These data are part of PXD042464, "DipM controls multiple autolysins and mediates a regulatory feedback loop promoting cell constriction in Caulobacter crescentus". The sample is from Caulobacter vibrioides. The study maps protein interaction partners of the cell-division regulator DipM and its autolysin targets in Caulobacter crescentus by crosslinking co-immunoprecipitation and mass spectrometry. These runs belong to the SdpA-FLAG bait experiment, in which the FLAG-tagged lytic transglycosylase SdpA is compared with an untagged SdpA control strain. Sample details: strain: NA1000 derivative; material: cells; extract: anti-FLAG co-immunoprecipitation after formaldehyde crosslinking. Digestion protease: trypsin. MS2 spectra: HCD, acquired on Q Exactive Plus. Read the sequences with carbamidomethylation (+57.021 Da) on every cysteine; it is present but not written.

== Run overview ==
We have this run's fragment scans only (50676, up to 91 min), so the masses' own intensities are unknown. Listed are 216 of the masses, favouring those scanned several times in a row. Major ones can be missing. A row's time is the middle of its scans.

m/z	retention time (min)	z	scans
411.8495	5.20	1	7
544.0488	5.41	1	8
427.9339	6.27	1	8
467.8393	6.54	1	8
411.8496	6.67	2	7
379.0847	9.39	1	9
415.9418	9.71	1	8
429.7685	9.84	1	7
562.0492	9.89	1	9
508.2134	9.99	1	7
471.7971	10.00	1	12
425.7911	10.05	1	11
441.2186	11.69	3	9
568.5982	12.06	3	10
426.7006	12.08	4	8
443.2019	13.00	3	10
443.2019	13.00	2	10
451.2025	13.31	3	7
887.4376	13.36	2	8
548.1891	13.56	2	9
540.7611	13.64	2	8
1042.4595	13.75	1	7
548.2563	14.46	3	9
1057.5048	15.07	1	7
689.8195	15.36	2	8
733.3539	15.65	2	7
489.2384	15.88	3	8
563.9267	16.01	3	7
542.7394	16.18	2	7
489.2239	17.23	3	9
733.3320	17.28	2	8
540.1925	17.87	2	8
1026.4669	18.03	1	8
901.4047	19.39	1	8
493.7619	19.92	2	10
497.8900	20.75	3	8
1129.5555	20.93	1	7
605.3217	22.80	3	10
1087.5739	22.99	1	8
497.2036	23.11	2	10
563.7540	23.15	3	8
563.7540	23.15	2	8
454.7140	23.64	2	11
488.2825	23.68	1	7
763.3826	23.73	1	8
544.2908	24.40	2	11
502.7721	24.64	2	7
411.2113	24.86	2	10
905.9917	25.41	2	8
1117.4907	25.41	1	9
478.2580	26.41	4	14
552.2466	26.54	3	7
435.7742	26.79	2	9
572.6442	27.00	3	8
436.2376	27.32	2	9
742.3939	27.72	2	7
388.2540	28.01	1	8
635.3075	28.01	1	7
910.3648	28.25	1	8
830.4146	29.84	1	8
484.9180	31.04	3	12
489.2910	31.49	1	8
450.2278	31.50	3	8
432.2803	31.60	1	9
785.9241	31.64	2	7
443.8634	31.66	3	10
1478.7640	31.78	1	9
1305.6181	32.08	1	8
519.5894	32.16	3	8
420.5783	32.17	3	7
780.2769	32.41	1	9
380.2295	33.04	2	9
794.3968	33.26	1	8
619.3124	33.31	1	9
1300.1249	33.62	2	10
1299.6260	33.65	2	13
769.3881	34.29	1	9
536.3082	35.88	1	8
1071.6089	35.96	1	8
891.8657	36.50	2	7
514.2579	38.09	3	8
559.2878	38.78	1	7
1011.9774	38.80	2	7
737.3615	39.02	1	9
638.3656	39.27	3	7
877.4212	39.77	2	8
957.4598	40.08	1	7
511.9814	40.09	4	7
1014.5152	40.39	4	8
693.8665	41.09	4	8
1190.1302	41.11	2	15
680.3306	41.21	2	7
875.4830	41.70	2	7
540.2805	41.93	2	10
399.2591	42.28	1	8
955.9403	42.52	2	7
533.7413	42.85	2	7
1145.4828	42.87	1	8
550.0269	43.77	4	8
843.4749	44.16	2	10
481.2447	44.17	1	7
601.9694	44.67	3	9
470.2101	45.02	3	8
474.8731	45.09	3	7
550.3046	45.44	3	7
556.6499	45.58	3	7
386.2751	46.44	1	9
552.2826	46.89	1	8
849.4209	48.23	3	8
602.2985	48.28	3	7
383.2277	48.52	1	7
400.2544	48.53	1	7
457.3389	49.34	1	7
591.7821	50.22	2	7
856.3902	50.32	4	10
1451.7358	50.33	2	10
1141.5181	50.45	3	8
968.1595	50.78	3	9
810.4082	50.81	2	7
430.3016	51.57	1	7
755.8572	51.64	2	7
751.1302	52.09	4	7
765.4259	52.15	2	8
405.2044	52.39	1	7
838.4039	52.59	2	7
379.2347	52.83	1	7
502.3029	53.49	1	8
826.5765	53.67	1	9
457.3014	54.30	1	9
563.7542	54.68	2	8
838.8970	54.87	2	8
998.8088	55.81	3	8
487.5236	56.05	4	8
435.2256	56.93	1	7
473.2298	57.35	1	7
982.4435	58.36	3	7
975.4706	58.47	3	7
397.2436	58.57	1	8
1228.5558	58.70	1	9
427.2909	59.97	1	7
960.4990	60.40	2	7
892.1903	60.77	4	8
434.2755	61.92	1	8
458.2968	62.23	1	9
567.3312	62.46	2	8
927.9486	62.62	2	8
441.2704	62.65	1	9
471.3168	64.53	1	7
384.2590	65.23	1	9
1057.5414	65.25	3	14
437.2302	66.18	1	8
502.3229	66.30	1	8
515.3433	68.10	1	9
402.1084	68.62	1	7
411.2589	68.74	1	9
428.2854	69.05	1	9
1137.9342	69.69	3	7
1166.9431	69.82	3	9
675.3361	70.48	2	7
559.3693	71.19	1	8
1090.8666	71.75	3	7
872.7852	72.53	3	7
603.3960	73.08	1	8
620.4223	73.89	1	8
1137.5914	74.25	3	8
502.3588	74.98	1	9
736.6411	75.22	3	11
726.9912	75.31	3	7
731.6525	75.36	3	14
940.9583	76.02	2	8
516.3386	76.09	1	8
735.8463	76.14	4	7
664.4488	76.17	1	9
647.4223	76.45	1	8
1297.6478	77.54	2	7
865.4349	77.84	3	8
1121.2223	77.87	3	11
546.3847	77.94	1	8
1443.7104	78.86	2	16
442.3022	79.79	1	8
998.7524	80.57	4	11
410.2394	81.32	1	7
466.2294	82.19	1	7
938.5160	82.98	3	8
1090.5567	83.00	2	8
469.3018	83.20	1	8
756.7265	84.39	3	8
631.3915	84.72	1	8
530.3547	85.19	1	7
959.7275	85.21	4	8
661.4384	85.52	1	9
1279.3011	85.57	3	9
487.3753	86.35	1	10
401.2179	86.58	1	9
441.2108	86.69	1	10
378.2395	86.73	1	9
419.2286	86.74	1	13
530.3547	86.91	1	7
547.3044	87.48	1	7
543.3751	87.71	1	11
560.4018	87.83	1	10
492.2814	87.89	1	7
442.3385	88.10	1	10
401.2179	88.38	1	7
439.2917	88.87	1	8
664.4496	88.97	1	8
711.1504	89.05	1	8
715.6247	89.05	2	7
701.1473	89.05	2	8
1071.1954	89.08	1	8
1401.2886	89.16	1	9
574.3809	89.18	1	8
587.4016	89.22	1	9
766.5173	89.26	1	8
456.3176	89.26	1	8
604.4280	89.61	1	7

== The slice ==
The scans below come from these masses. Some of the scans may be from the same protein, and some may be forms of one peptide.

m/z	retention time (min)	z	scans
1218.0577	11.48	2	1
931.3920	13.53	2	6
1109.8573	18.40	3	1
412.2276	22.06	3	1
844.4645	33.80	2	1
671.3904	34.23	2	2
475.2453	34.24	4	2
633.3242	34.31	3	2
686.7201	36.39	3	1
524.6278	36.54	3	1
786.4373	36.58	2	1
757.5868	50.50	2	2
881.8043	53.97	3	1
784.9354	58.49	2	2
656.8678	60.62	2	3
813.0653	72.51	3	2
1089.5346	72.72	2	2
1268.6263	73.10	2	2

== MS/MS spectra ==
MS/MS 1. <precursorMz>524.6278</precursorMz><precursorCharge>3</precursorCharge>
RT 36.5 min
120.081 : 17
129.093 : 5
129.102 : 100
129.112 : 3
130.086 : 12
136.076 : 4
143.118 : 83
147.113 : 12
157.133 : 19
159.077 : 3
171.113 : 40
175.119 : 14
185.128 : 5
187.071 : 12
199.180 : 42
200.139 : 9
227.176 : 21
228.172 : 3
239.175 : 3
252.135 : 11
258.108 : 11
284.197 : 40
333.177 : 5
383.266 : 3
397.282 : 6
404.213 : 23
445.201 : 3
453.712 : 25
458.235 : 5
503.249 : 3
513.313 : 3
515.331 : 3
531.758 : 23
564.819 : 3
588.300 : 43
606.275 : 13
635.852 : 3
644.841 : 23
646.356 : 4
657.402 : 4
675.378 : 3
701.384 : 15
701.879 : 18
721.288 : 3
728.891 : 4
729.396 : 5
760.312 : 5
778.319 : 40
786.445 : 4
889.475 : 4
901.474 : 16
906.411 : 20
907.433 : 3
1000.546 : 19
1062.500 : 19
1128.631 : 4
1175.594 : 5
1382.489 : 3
Fragment annotation: 147.113 y1 +K, 333.177 y3 +GE, 404.213 y4 +A, 606.275 y6 +SD, 778.319 y8 +GD, 906.411 y9 +K, 453.712 y9^2+, 503.249 y10^2+ +V, 1062.500 y11 +G, 531.758 y11^2+, 1175.594 y12 +I, 588.300 y12^2+, 644.841 y13^2+ +I, 701.384 y14^2+ +L, 171.113 b2 +GL, 284.197 b3 +L, 397.282 b4 +I, 129.102 y1-H2O, 130.086 y1-NH3, 760.312 y8-H2O, 445.201 y9-NH3^2+, 143.118 a2, 159.077 internal DA-CO, 187.071 internal DA, 199.180 internal LL-CO, 227.176 internal LL, 228.172 internal VK, 258.108 internal AGE, 383.266 internal IIGV, 701.879 y14^2+ iso1
Best candidate: GLLIIGVKGDSDAGEK
ID confidence: confident
From: DegP/HtrA-family serine protease (CCNA_02846, A0A0H3CA51)

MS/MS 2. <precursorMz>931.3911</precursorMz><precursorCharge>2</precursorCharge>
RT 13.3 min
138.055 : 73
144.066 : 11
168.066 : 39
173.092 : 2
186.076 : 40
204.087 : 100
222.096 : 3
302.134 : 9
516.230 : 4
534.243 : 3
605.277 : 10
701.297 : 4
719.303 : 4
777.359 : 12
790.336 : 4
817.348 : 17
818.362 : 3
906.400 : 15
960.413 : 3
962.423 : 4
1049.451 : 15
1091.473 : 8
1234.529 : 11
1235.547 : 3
Fragment annotation: none made
Best candidate: no confident match

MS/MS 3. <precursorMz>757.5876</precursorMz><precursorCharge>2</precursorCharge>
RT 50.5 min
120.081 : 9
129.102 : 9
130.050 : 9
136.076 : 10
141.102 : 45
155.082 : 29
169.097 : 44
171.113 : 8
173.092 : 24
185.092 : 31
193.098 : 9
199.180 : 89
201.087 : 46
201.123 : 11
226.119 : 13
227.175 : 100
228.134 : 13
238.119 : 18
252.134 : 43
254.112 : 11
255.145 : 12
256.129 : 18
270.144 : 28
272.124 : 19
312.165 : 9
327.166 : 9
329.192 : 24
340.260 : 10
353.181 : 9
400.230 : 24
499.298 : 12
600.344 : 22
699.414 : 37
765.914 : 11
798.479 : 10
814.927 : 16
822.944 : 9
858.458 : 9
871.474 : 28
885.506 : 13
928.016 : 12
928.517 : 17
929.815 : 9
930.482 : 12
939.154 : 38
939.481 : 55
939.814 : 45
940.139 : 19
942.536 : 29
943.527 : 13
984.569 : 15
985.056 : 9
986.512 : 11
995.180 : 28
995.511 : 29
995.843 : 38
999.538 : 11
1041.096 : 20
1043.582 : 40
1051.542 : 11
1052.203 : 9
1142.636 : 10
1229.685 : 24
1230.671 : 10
Fragment annotation: none made
Best candidate: no confident match

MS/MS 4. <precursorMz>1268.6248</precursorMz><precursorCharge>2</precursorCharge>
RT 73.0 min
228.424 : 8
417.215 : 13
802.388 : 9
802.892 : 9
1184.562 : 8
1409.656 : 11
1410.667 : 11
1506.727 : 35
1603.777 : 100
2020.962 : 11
Fragment annotation: 1184.562 y10, 1506.727 y14, 1603.777 y15 +P, 802.388 y15^2+, 802.892 y15^2+ iso1
Best candidate: VSTASAPTFAPPPGAPMSFADIFEK
ID confidence: possible
From: DegP/HtrA-family serine protease (CCNA_02846, A0A0H3CA51), if the peptide is right

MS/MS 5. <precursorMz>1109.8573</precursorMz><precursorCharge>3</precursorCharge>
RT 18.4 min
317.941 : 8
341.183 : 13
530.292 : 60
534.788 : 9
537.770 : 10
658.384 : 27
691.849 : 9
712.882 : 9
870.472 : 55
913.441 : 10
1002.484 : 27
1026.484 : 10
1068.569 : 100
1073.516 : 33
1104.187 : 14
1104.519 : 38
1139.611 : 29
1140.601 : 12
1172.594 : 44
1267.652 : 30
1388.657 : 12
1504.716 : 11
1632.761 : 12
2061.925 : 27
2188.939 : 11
Fragment annotation: 530.292 y5, 658.384 y6 +K, 870.472 y8 +PD, 1068.569 y10 +PT, 534.788 y10^2+, 1139.611 y11 +A, 1267.652 y13 +GA, 691.849 y14^2+ +D, 1002.484 b10, 1073.516 b11 +A, 1172.594 b12 +V, 1388.657 b14 +TD, 1632.761 b16 +DE, 2188.939 b22, 1104.187 prec-NH3^3+, 341.183 internal PDK, 1104.519 prec-NH3^3+ iso1
Best candidate: SGTRPSESSLAVTDDEQGQDGAAPTPDKPASQK
ID confidence: probable
From: DegP/HtrA-family serine protease (CCNA_02846, A0A0H3CA51)

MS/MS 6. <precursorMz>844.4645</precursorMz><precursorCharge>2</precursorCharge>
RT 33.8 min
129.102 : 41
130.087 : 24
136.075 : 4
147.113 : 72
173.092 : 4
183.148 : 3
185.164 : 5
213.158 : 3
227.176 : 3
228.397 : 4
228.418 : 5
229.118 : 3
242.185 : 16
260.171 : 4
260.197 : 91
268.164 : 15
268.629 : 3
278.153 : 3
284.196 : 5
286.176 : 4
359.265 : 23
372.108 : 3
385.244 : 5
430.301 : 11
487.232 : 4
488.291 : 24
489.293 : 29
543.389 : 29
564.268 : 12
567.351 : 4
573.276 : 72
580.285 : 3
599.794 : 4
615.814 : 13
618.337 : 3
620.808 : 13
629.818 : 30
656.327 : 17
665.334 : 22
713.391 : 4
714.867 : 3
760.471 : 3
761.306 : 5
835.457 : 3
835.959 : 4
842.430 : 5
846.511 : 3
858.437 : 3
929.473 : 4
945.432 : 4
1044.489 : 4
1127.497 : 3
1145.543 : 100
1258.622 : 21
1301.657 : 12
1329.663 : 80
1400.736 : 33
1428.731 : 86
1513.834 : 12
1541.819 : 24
Fragment annotation: 147.113 y1 +K, 260.197 y2 +I, 359.265 y3 +V, 430.301 y4 +A, 543.389 y5 +L, 173.092 b2 +AT, 286.176 b3 +L, 385.244 b4 +V, 713.391 b7 +GRD, 842.430 b8 +E, 929.473 b9 +S, 1145.543 b11 +TD, 573.276 b11^2+, 1258.622 b12 +L, 629.818 b12^2+, 1329.663 b13 +A, 665.334 b13^2+, 1428.731 b14 +V, 714.867 b14^2+, 1541.819 b15 +I, 129.102 y1-H2O, 130.087 y1-NH3, 242.185 y2-H2O, 268.164 b3-H2O, 564.268 b11-H2O^2+, 620.808 b12-H2O^2+, 656.327 b13-H2O^2+, 1400.736 a14, 835.457 prec-H2O^2+, 835.959 prec-NH3^2+, 185.164 internal LV-CO, 213.158 internal LV, 229.118 internal DL, 284.196 internal LAV
Best candidate: ATLVGRDESTDLAVIK
ID confidence: confident
From: DegP/HtrA-family serine protease (CCNA_02846, A0A0H3CA51)

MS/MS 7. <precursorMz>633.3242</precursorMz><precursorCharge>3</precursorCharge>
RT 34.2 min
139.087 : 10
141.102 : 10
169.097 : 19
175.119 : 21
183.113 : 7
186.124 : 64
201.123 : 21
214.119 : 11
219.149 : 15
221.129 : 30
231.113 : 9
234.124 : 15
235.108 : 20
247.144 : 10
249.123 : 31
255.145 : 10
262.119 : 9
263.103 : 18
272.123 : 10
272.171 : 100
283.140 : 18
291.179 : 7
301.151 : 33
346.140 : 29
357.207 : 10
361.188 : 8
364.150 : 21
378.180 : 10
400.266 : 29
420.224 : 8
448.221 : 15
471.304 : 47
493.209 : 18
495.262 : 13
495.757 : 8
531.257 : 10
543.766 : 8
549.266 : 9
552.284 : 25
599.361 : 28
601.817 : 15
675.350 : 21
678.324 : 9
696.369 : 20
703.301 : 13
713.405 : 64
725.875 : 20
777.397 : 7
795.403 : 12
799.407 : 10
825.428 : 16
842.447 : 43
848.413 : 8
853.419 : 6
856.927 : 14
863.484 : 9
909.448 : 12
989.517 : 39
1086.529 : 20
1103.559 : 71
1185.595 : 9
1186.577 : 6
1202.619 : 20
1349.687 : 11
Fragment annotation: 175.119 y1 +R, 272.171 y2 +P, 400.266 y3 +K, 471.304 y4 +A, 599.361 y5 +Q, 713.405 y6 +N, 357.207 y6^2+, 842.447 y7 +E, 989.517 y8 +F, 495.262 y8^2+, 1103.559 y9 +N, 552.284 y9^2+, 1202.619 y10 +V, 601.817 y10^2+, 1349.687 y11 +F, 675.350 y11^2+, 725.875 y12^2+ +T, 799.407 y13^2+ +F, 856.927 y14^2+ +D, 186.124 b2 +GK, 301.151 b3 +D, 448.221 b4 +F, 549.266 b5 +T, 795.403 b7 +FV, 909.448 b8 +N, 255.145 y2-NH3, 825.428 y7-NH3, 1086.529 y9-NH3, 543.766 y9-NH3^2+, 1185.595 y10-NH3, 848.413 y14-NH3^2+, 169.097 b2-NH3, 283.140 b3-H2O, 531.257 b5-H2O, 678.324 b6-H2O, 777.397 b7-H2O, 853.419 b15-H2O^2+, 420.224 a4, 214.119 internal VN, 219.149 internal FV-CO, 221.129 internal FT-CO, 231.113 internal FT-H2O, 234.124 internal NF-CO, 235.108 internal DF-CO, 247.144 internal FV, 249.123 internal FT, 262.119 internal NF, 263.103 internal DF, 346.140 internal DFT-H2O, 361.188 internal FVN, 364.150 internal DFT
Best candidate: GKDFTFVNFENQAKPR
ID confidence: confident
From: DegP/HtrA-family serine protease (CCNA_02846, A0A0H3CA51)

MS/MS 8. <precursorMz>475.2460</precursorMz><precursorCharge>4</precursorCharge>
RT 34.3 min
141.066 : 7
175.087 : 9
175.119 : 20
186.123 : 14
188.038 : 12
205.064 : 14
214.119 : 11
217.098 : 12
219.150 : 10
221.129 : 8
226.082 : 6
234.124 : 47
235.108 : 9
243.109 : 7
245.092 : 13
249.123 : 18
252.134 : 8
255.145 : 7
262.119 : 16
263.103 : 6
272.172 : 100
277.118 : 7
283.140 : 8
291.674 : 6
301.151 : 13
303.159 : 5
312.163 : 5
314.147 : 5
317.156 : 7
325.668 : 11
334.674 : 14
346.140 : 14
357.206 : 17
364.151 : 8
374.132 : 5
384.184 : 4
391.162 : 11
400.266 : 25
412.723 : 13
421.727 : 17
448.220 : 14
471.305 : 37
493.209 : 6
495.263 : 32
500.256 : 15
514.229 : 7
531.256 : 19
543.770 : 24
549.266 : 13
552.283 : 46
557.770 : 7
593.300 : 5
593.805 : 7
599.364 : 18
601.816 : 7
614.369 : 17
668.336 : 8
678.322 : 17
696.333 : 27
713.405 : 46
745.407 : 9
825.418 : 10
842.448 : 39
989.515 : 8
Same neutral mass as scan 7, in a different charge state and at about the same time. The peaks in common include that scan's y5, y6, y6^2+, y7, y8, y8^2+, y9^2+ and y10^2+.
Fragment annotation: 175.119 y1 +R, 272.172 y2 +P, 400.266 y3 +K, 471.305 y4 +A, 599.364 y5 +Q, 713.405 y6 +N, 357.206 y6^2+, 842.448 y7 +E, 421.727 y7^2+, 989.515 y8 +F, 495.263 y8^2+, 552.283 y9^2+ +N, 601.816 y10^2+ +V, 186.123 b2 +GK, 301.151 b3 +D, 448.220 b4 +F, 549.266 b5 +T, 696.333 b6 +F, 255.145 y2-NH3, 291.674 y5-NH3^2+, 825.418 y7-NH3, 412.723 y7-H2O^2+, 543.770 y9-NH3^2+, 593.300 y10-NH3^2+, 283.140 b3-H2O, 531.256 b5-H2O, 678.322 b6-H2O, 668.336 a6, 214.119 internal VN, 221.129 internal FT-CO, 234.124 internal NF-CO, 235.108 internal DF-CO, 243.109 internal NQ, 249.123 internal FT, 262.119 internal NF, 263.103 internal DF, 277.118 internal FE, 314.147 internal NQA, 346.140 internal DFT-H2O, 364.151 internal DFT, 391.162 internal NFE, 593.805 y10-NH3^2+ iso1
Best candidate: GKDFTFVNFENQAKPR
ID confidence: confident
From: DegP/HtrA-family serine protease (CCNA_02846, A0A0H3CA51)

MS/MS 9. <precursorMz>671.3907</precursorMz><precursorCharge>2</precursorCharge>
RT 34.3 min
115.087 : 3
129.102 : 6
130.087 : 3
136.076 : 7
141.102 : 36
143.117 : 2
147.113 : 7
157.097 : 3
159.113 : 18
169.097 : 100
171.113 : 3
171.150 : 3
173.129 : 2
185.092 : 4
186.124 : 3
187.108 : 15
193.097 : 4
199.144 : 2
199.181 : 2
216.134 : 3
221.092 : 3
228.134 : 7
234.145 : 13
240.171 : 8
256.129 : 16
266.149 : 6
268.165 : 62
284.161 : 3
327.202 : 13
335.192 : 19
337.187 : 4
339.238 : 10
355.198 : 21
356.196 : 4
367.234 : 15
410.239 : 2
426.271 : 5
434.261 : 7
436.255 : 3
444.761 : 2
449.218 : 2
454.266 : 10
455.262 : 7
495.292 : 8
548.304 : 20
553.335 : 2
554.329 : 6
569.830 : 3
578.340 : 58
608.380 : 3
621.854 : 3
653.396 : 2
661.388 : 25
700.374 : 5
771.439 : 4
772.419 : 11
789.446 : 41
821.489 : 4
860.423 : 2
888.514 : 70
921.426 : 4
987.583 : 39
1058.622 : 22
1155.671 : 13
Fragment annotation: 147.113 y1 +K, 234.145 y2 +S, 335.192 y3 +T, 434.261 y4 +V, 548.304 y5 +N, 661.388 y6 +I, 789.446 y7 +Q, 888.514 y8 +V, 444.761 y8^2+, 987.583 y9 +V, 1058.622 y10 +A, 1155.671 y11 +P, 578.340 y11^2+, 621.854 y12^2+ +S, 187.108 b2 +VS, 284.161 b3 +P, 355.198 b4 +A, 454.266 b5 +V, 553.335 b6 +V, 129.102 y1-H2O, 130.087 y1-NH3, 216.134 y2-H2O, 771.439 y7-H2O, 772.419 y7-NH3, 569.830 y11-NH3^2+, 169.097 b2-H2O, 266.149 b3-H2O, 337.187 b4-H2O, 436.255 b5-H2O, 159.113 a2, 327.202 a4, 426.271 a5, 143.117 internal AV-CO, 157.097 internal SP-CO, 171.113 internal AV, 171.150 internal VV-CO, 185.092 internal SP, 199.144 internal VV, 228.134 internal VQ, 256.129 internal SPA, 268.165 internal PAV, 367.234 internal PAVV, 455.262 internal VQIN, 495.292 internal PAVVQ, 608.380 internal PAVVQI
Best candidate: VSPAVVQINVTSK
ID confidence: confident
From: DegP/HtrA-family serine protease (CCNA_02846, A0A0H3CA51)

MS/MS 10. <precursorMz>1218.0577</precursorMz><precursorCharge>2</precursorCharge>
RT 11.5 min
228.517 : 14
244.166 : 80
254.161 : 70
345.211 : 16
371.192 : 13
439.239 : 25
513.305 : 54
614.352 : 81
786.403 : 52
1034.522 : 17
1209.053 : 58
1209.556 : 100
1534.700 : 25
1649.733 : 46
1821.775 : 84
Fragment annotation: 244.166 y2 +PK, 345.211 y3 +T, 513.305 y5 +PA, 614.352 y6 +T, 786.403 y8 +GD, 254.161 b2 +RP, 439.239 b4 +GQ, 1034.522 b10, 1534.700 b14, 1649.733 b15 +D, 1821.775 b17 +GD, 1209.053 prec-H2O^2+, 1209.556 prec-NH3^2+, 371.192 internal TPAT
Best candidate: RPGQPGQQGQQQEDDGDTPATPK
ID confidence: probable
From: DegP/HtrA-family serine protease (CCNA_02846, A0A0H3CA51)

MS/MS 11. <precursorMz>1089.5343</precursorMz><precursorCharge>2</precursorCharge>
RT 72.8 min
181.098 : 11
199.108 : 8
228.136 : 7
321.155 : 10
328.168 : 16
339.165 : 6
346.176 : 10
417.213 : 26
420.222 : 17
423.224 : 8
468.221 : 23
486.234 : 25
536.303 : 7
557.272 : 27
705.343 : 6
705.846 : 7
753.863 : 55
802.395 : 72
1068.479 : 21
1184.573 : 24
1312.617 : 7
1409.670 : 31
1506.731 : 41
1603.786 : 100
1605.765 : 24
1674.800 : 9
Fragment annotation: 423.224 y3 +FEK, 536.303 y4 +I, 1184.573 y10, 1312.617 y12 +GA, 1409.670 y13 +P, 705.343 y13^2+, 1506.731 y14 +P, 753.863 y14^2+, 1603.786 y15 +P, 802.395 y15^2+, 1674.800 y16 +A, 339.165 b4-H2O, 486.234 b5-H2O, 557.272 b6-H2O, 228.136 a3, 181.098 internal PT-H2O, 199.108 internal PT, 328.168 internal PTF-H2O, 346.176 internal PTF, 417.213 internal APTF, 420.222 internal PPPGA, 705.846 y13^2+ iso1
Best candidate: SAPTFAPPPGAPMSFADIFEK
ID confidence: probable
From: DegP/HtrA-family serine protease (CCNA_02846, A0A0H3CA51)

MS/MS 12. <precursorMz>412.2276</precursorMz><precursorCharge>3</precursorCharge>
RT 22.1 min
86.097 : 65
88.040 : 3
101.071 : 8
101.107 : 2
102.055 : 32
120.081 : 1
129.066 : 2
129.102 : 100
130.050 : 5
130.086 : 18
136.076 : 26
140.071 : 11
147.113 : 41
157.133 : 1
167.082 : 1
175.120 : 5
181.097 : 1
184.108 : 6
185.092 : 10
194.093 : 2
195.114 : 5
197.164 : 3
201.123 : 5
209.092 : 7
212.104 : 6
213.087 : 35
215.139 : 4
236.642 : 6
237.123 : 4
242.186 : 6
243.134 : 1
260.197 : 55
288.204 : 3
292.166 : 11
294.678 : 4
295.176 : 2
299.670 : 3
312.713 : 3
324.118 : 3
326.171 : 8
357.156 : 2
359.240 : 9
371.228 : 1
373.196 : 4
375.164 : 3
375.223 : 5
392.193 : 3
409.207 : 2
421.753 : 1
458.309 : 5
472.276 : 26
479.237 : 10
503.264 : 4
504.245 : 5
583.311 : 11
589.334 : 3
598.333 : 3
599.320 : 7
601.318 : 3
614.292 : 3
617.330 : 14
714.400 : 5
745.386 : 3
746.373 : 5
Fragment annotation: 147.113 y1 +K, 260.197 y2 +I, 375.223 y3 +D, 472.276 y4 +P, 236.642 y4^2+, 601.318 y5 +E, 714.400 y6 +I, 421.753 y7^2+ +K, 129.102 y1-H2O, 130.086 y1-NH3, 242.186 y2-H2O, 583.311 y5-H2O, 212.104 b2-H2O, 213.087 b2-NH3, 375.164 b3-H2O, 503.264 b4-H2O, 504.245 b4-NH3, 617.330 b5-NH3, 745.386 b6-H2O, 746.373 b6-NH3, 373.196 b6-H2O^2+, 479.237 b8-H2O^2+, 101.071 a1, 215.139 internal IE-CO, 243.134 internal IE, 292.166 internal YK, 326.171 internal PDI, 371.228 internal KIE, 86.097 imm(L/I), 88.040 imm(D), 101.107 imm(K), 102.055 imm(E), 136.076 imm(Y)
Best candidate: QTYKIEPDIK
ID confidence: confident
From: DegP/HtrA-family serine protease (CCNA_02846, A0A0H3CA51)

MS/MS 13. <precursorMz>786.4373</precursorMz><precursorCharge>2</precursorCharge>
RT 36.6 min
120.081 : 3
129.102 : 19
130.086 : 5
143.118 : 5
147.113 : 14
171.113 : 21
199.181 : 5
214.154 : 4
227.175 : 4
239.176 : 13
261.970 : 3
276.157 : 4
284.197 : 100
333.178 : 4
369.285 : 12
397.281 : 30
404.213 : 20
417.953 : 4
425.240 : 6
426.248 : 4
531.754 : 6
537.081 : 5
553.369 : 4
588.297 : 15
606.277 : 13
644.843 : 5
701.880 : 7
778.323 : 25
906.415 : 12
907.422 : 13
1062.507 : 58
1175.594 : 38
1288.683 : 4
Same neutral mass as scan 1, in a different charge state and at about the same time. Recurring here: that scan's y6, y8, y9, y11, y11^2+, y12, y12^2+ and y13^2+.
Fragment annotation: 147.113 y1 +K, 276.157 y2 +E, 333.178 y3 +G, 404.213 y4 +A, 606.277 y6 +SD, 778.323 y8 +GD, 906.415 y9 +K, 1062.507 y11 +GV, 531.754 y11^2+, 1175.594 y12 +I, 588.297 y12^2+, 1288.683 y13 +I, 644.843 y13^2+, 171.113 b2 +GL, 284.197 b3 +L, 397.281 b4 +I, 129.102 y1-H2O, 130.086 y1-NH3, 143.118 a2, 369.285 a4, 199.181 internal LL-CO, 227.175 internal LL, 907.422 y9 iso1
Best candidate: GLLIIGVKGDSDAGEK
ID confidence: confident
From: DegP/HtrA-family serine protease (CCNA_02846, A0A0H3CA51)

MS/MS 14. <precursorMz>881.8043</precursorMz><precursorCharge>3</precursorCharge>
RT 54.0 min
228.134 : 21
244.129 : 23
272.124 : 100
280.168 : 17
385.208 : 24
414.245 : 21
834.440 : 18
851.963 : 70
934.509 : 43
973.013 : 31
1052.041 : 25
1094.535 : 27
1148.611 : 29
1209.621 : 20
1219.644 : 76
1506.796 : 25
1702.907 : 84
Fragment annotation: 934.509 y9, 1148.611 y11 +DV, 1219.644 y12 +A, 1506.796 y15 +TSV, 1702.907 y17 +PV, 851.963 y17^2+, 973.013 y20^2+ +NGA, 272.124 b3 +GDV, 385.208 b4 +L, 244.129 a3, 228.134 internal NI
Best candidate: GDVLSNINGAPVTSVADVTSAVETAKK
ID confidence: probable
From: DegP/HtrA-family serine protease (CCNA_02846, A0A0H3CA51)

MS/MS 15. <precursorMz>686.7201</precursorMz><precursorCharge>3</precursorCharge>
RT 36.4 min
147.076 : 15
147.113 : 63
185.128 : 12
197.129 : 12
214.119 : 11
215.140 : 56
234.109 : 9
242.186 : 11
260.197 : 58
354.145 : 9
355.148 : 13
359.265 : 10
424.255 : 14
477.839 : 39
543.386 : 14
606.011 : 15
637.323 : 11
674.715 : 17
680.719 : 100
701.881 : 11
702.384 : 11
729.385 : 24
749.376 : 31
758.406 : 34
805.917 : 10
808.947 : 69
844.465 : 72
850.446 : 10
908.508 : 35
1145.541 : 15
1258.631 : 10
Against scan 6, this peptide measures about 370.22 Da heavier. Recurring here: scan 6's y1, y2, y3 and y5. Moved by the same mass, divided by the ion's charge: that scan's b13^2+ to 850.446 (b16^2+ here).
Fragment annotation: 147.113 y1 +K, 260.197 y2 +I, 359.265 y3 +V, 543.386 y5 +LA, 701.881 y13^2+, 808.947 y15^2+ +TL, 844.465 y16^2+ +A, 908.508 y17^2+ +K, 606.011 y17^3+, 850.446 b16^2+, 242.186 y2-H2O, 424.255 b4-H2O, 749.376 b14-H2O^2+, 805.917 b15-H2O^2+, 215.140 a2, 680.719 prec-H2O^3+, 185.128 internal LA, 702.384 y13^2+ iso1
Best candidate: ELKATLVGRDESTDLAVIK
ID confidence: probable
From: DegP/HtrA-family serine protease (CCNA_02846, A0A0H3CA51)

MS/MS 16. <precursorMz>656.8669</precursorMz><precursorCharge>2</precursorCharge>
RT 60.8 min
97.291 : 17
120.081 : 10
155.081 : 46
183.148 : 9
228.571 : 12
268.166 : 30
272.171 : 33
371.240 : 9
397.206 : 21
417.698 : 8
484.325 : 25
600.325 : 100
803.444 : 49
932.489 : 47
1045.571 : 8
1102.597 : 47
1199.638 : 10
Fragment annotation: 272.171 y2 +PR, 371.240 y3 +V, 484.325 y4 +I, 803.444 y7 +GFD, 932.489 y8 +E, 1045.571 y9 +L, 1102.597 y10 +G, 1199.638 y11 +P, 600.325 y11^2+, 268.166 b3 +IPG, 183.148 a2, 155.081 internal PG, 397.206 internal PGLE, 120.081 imm(F)
Best candidate: IPGLEGFDIVPR
ID confidence: confident
From: DegP/HtrA-family serine protease (CCNA_02846, A0A0H3CA51)

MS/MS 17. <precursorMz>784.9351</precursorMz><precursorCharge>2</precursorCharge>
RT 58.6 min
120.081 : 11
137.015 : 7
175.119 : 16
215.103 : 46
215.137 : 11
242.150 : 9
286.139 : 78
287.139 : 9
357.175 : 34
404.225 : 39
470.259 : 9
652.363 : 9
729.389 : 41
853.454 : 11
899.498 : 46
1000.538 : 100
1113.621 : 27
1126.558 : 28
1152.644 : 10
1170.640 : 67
Fragment annotation: 175.119 y1 +R, 404.225 y4 +AAS, 729.389 y7 +PID, 899.498 y9 +LG, 1000.538 y10 +T, 1113.621 y11 +L, 1170.640 y12 +G, 215.103 b2 +VD, 286.139 b3 +A, 1152.644 y12-H2O, 652.363 b7-H2O, 215.137 internal LT, 242.150 internal ALG, 357.175 internal DALG
Best candidate: VDALGLTLGPIDAASR
ID confidence: confident
From: DegP/HtrA-family serine protease (CCNA_02846, A0A0H3CA51)

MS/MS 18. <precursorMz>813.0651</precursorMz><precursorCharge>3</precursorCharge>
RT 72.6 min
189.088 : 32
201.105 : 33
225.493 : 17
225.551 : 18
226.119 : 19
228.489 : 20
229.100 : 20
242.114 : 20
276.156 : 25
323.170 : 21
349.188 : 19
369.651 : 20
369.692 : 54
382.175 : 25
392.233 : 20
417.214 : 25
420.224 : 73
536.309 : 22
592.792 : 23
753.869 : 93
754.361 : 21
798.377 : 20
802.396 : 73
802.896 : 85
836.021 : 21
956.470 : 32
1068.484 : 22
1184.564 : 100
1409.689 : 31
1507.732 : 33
Relative to scan 11, the neutral mass is about 259.12 Da heavier. The peaks in common include that scan's y4, y10, y13, y14^2+ and y15^2+.
Fragment annotation: 276.156 y2 +EK, 536.309 y4 +IF, 956.470 y8, 1184.564 y10 +PM, 592.792 y10^2+, 1409.689 y13 +PGA, 753.869 y14^2+ +P, 802.396 y15^2+ +P, 189.088 b2 +ST, 242.114 b3-H2O, 201.105 internal PM-CO, 226.119 internal PGA, 229.100 internal PM, 323.170 internal PPGA, 349.188 internal PPPG, 417.214 internal APTF, 420.224 internal PPPGA, 802.896 y15^2+ iso1
Best candidate: STASAPTFAPPPGAPMSFADIFEK
ID confidence: probable
From: DegP/HtrA-family serine protease (CCNA_02846, A0A0H3CA51)

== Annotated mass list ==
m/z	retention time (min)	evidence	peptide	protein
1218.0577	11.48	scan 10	RPGQPGQQGQQQEDDGDTPATPK	DegP/HtrA-family serine protease (A0A0H3CA51)
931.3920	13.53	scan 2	no label	-
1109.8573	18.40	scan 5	SGTRPSESSLAVTDDEQGQDGAAPTPDKPASQK	DegP/HtrA-family serine protease (A0A0H3CA51)
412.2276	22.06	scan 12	QTYKIEPDIK	DegP/HtrA-family serine protease (A0A0H3CA51)
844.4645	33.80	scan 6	ATLVGRDESTDLAVIK	DegP/HtrA-family serine protease (A0A0H3CA51)
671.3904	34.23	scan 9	VSPAVVQINVTSK	DegP/HtrA-family serine protease (A0A0H3CA51)
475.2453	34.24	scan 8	GKDFTFVNFENQAKPR	DegP/HtrA-family serine protease (A0A0H3CA51)
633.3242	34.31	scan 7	GKDFTFVNFENQAKPR	DegP/HtrA-family serine protease (A0A0H3CA51)
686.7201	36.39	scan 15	ELKATLVGRDESTDLAVIK	DegP/HtrA-family serine protease (A0A0H3CA51)
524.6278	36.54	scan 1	GLLIIGVKGDSDAGEK	DegP/HtrA-family serine protease (A0A0H3CA51)
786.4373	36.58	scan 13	GLLIIGVKGDSDAGEK	DegP/HtrA-family serine protease (A0A0H3CA51)
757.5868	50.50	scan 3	no label	-
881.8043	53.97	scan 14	GDVLSNINGAPVTSVADVTSAVETAKK	DegP/HtrA-family serine protease (A0A0H3CA51)
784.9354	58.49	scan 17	VDALGLTLGPIDAASR	DegP/HtrA-family serine protease (A0A0H3CA51)
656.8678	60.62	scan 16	IPGLEGFDIVPR	DegP/HtrA-family serine protease (A0A0H3CA51)
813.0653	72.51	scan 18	STASAPTFAPPPGAPMSFADIFEK	DegP/HtrA-family serine protease (A0A0H3CA51)
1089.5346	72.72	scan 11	SAPTFAPPPGAPMSFADIFEK	DegP/HtrA-family serine protease (A0A0H3CA51)
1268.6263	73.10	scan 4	VSTASAPTFAPPPGAPMSFADIFEK (uncertain)	DegP/HtrA-family serine protease (A0A0H3CA51), if the peptide is right

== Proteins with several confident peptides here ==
- Scans 1, 5, 6, 7, 8, 9, 10, 11, 12, 13, 14, 15, 16, 17 and 18: 13 peptides of DegP/HtrA-family serine protease (CCNA_02846, A0A0H3CA51). These scans cover residues 44-80, 88-99, 103-125, 163-181, 189-204, 400-474 and 479-505 of its 530 residues. Scan 4 may belong here too.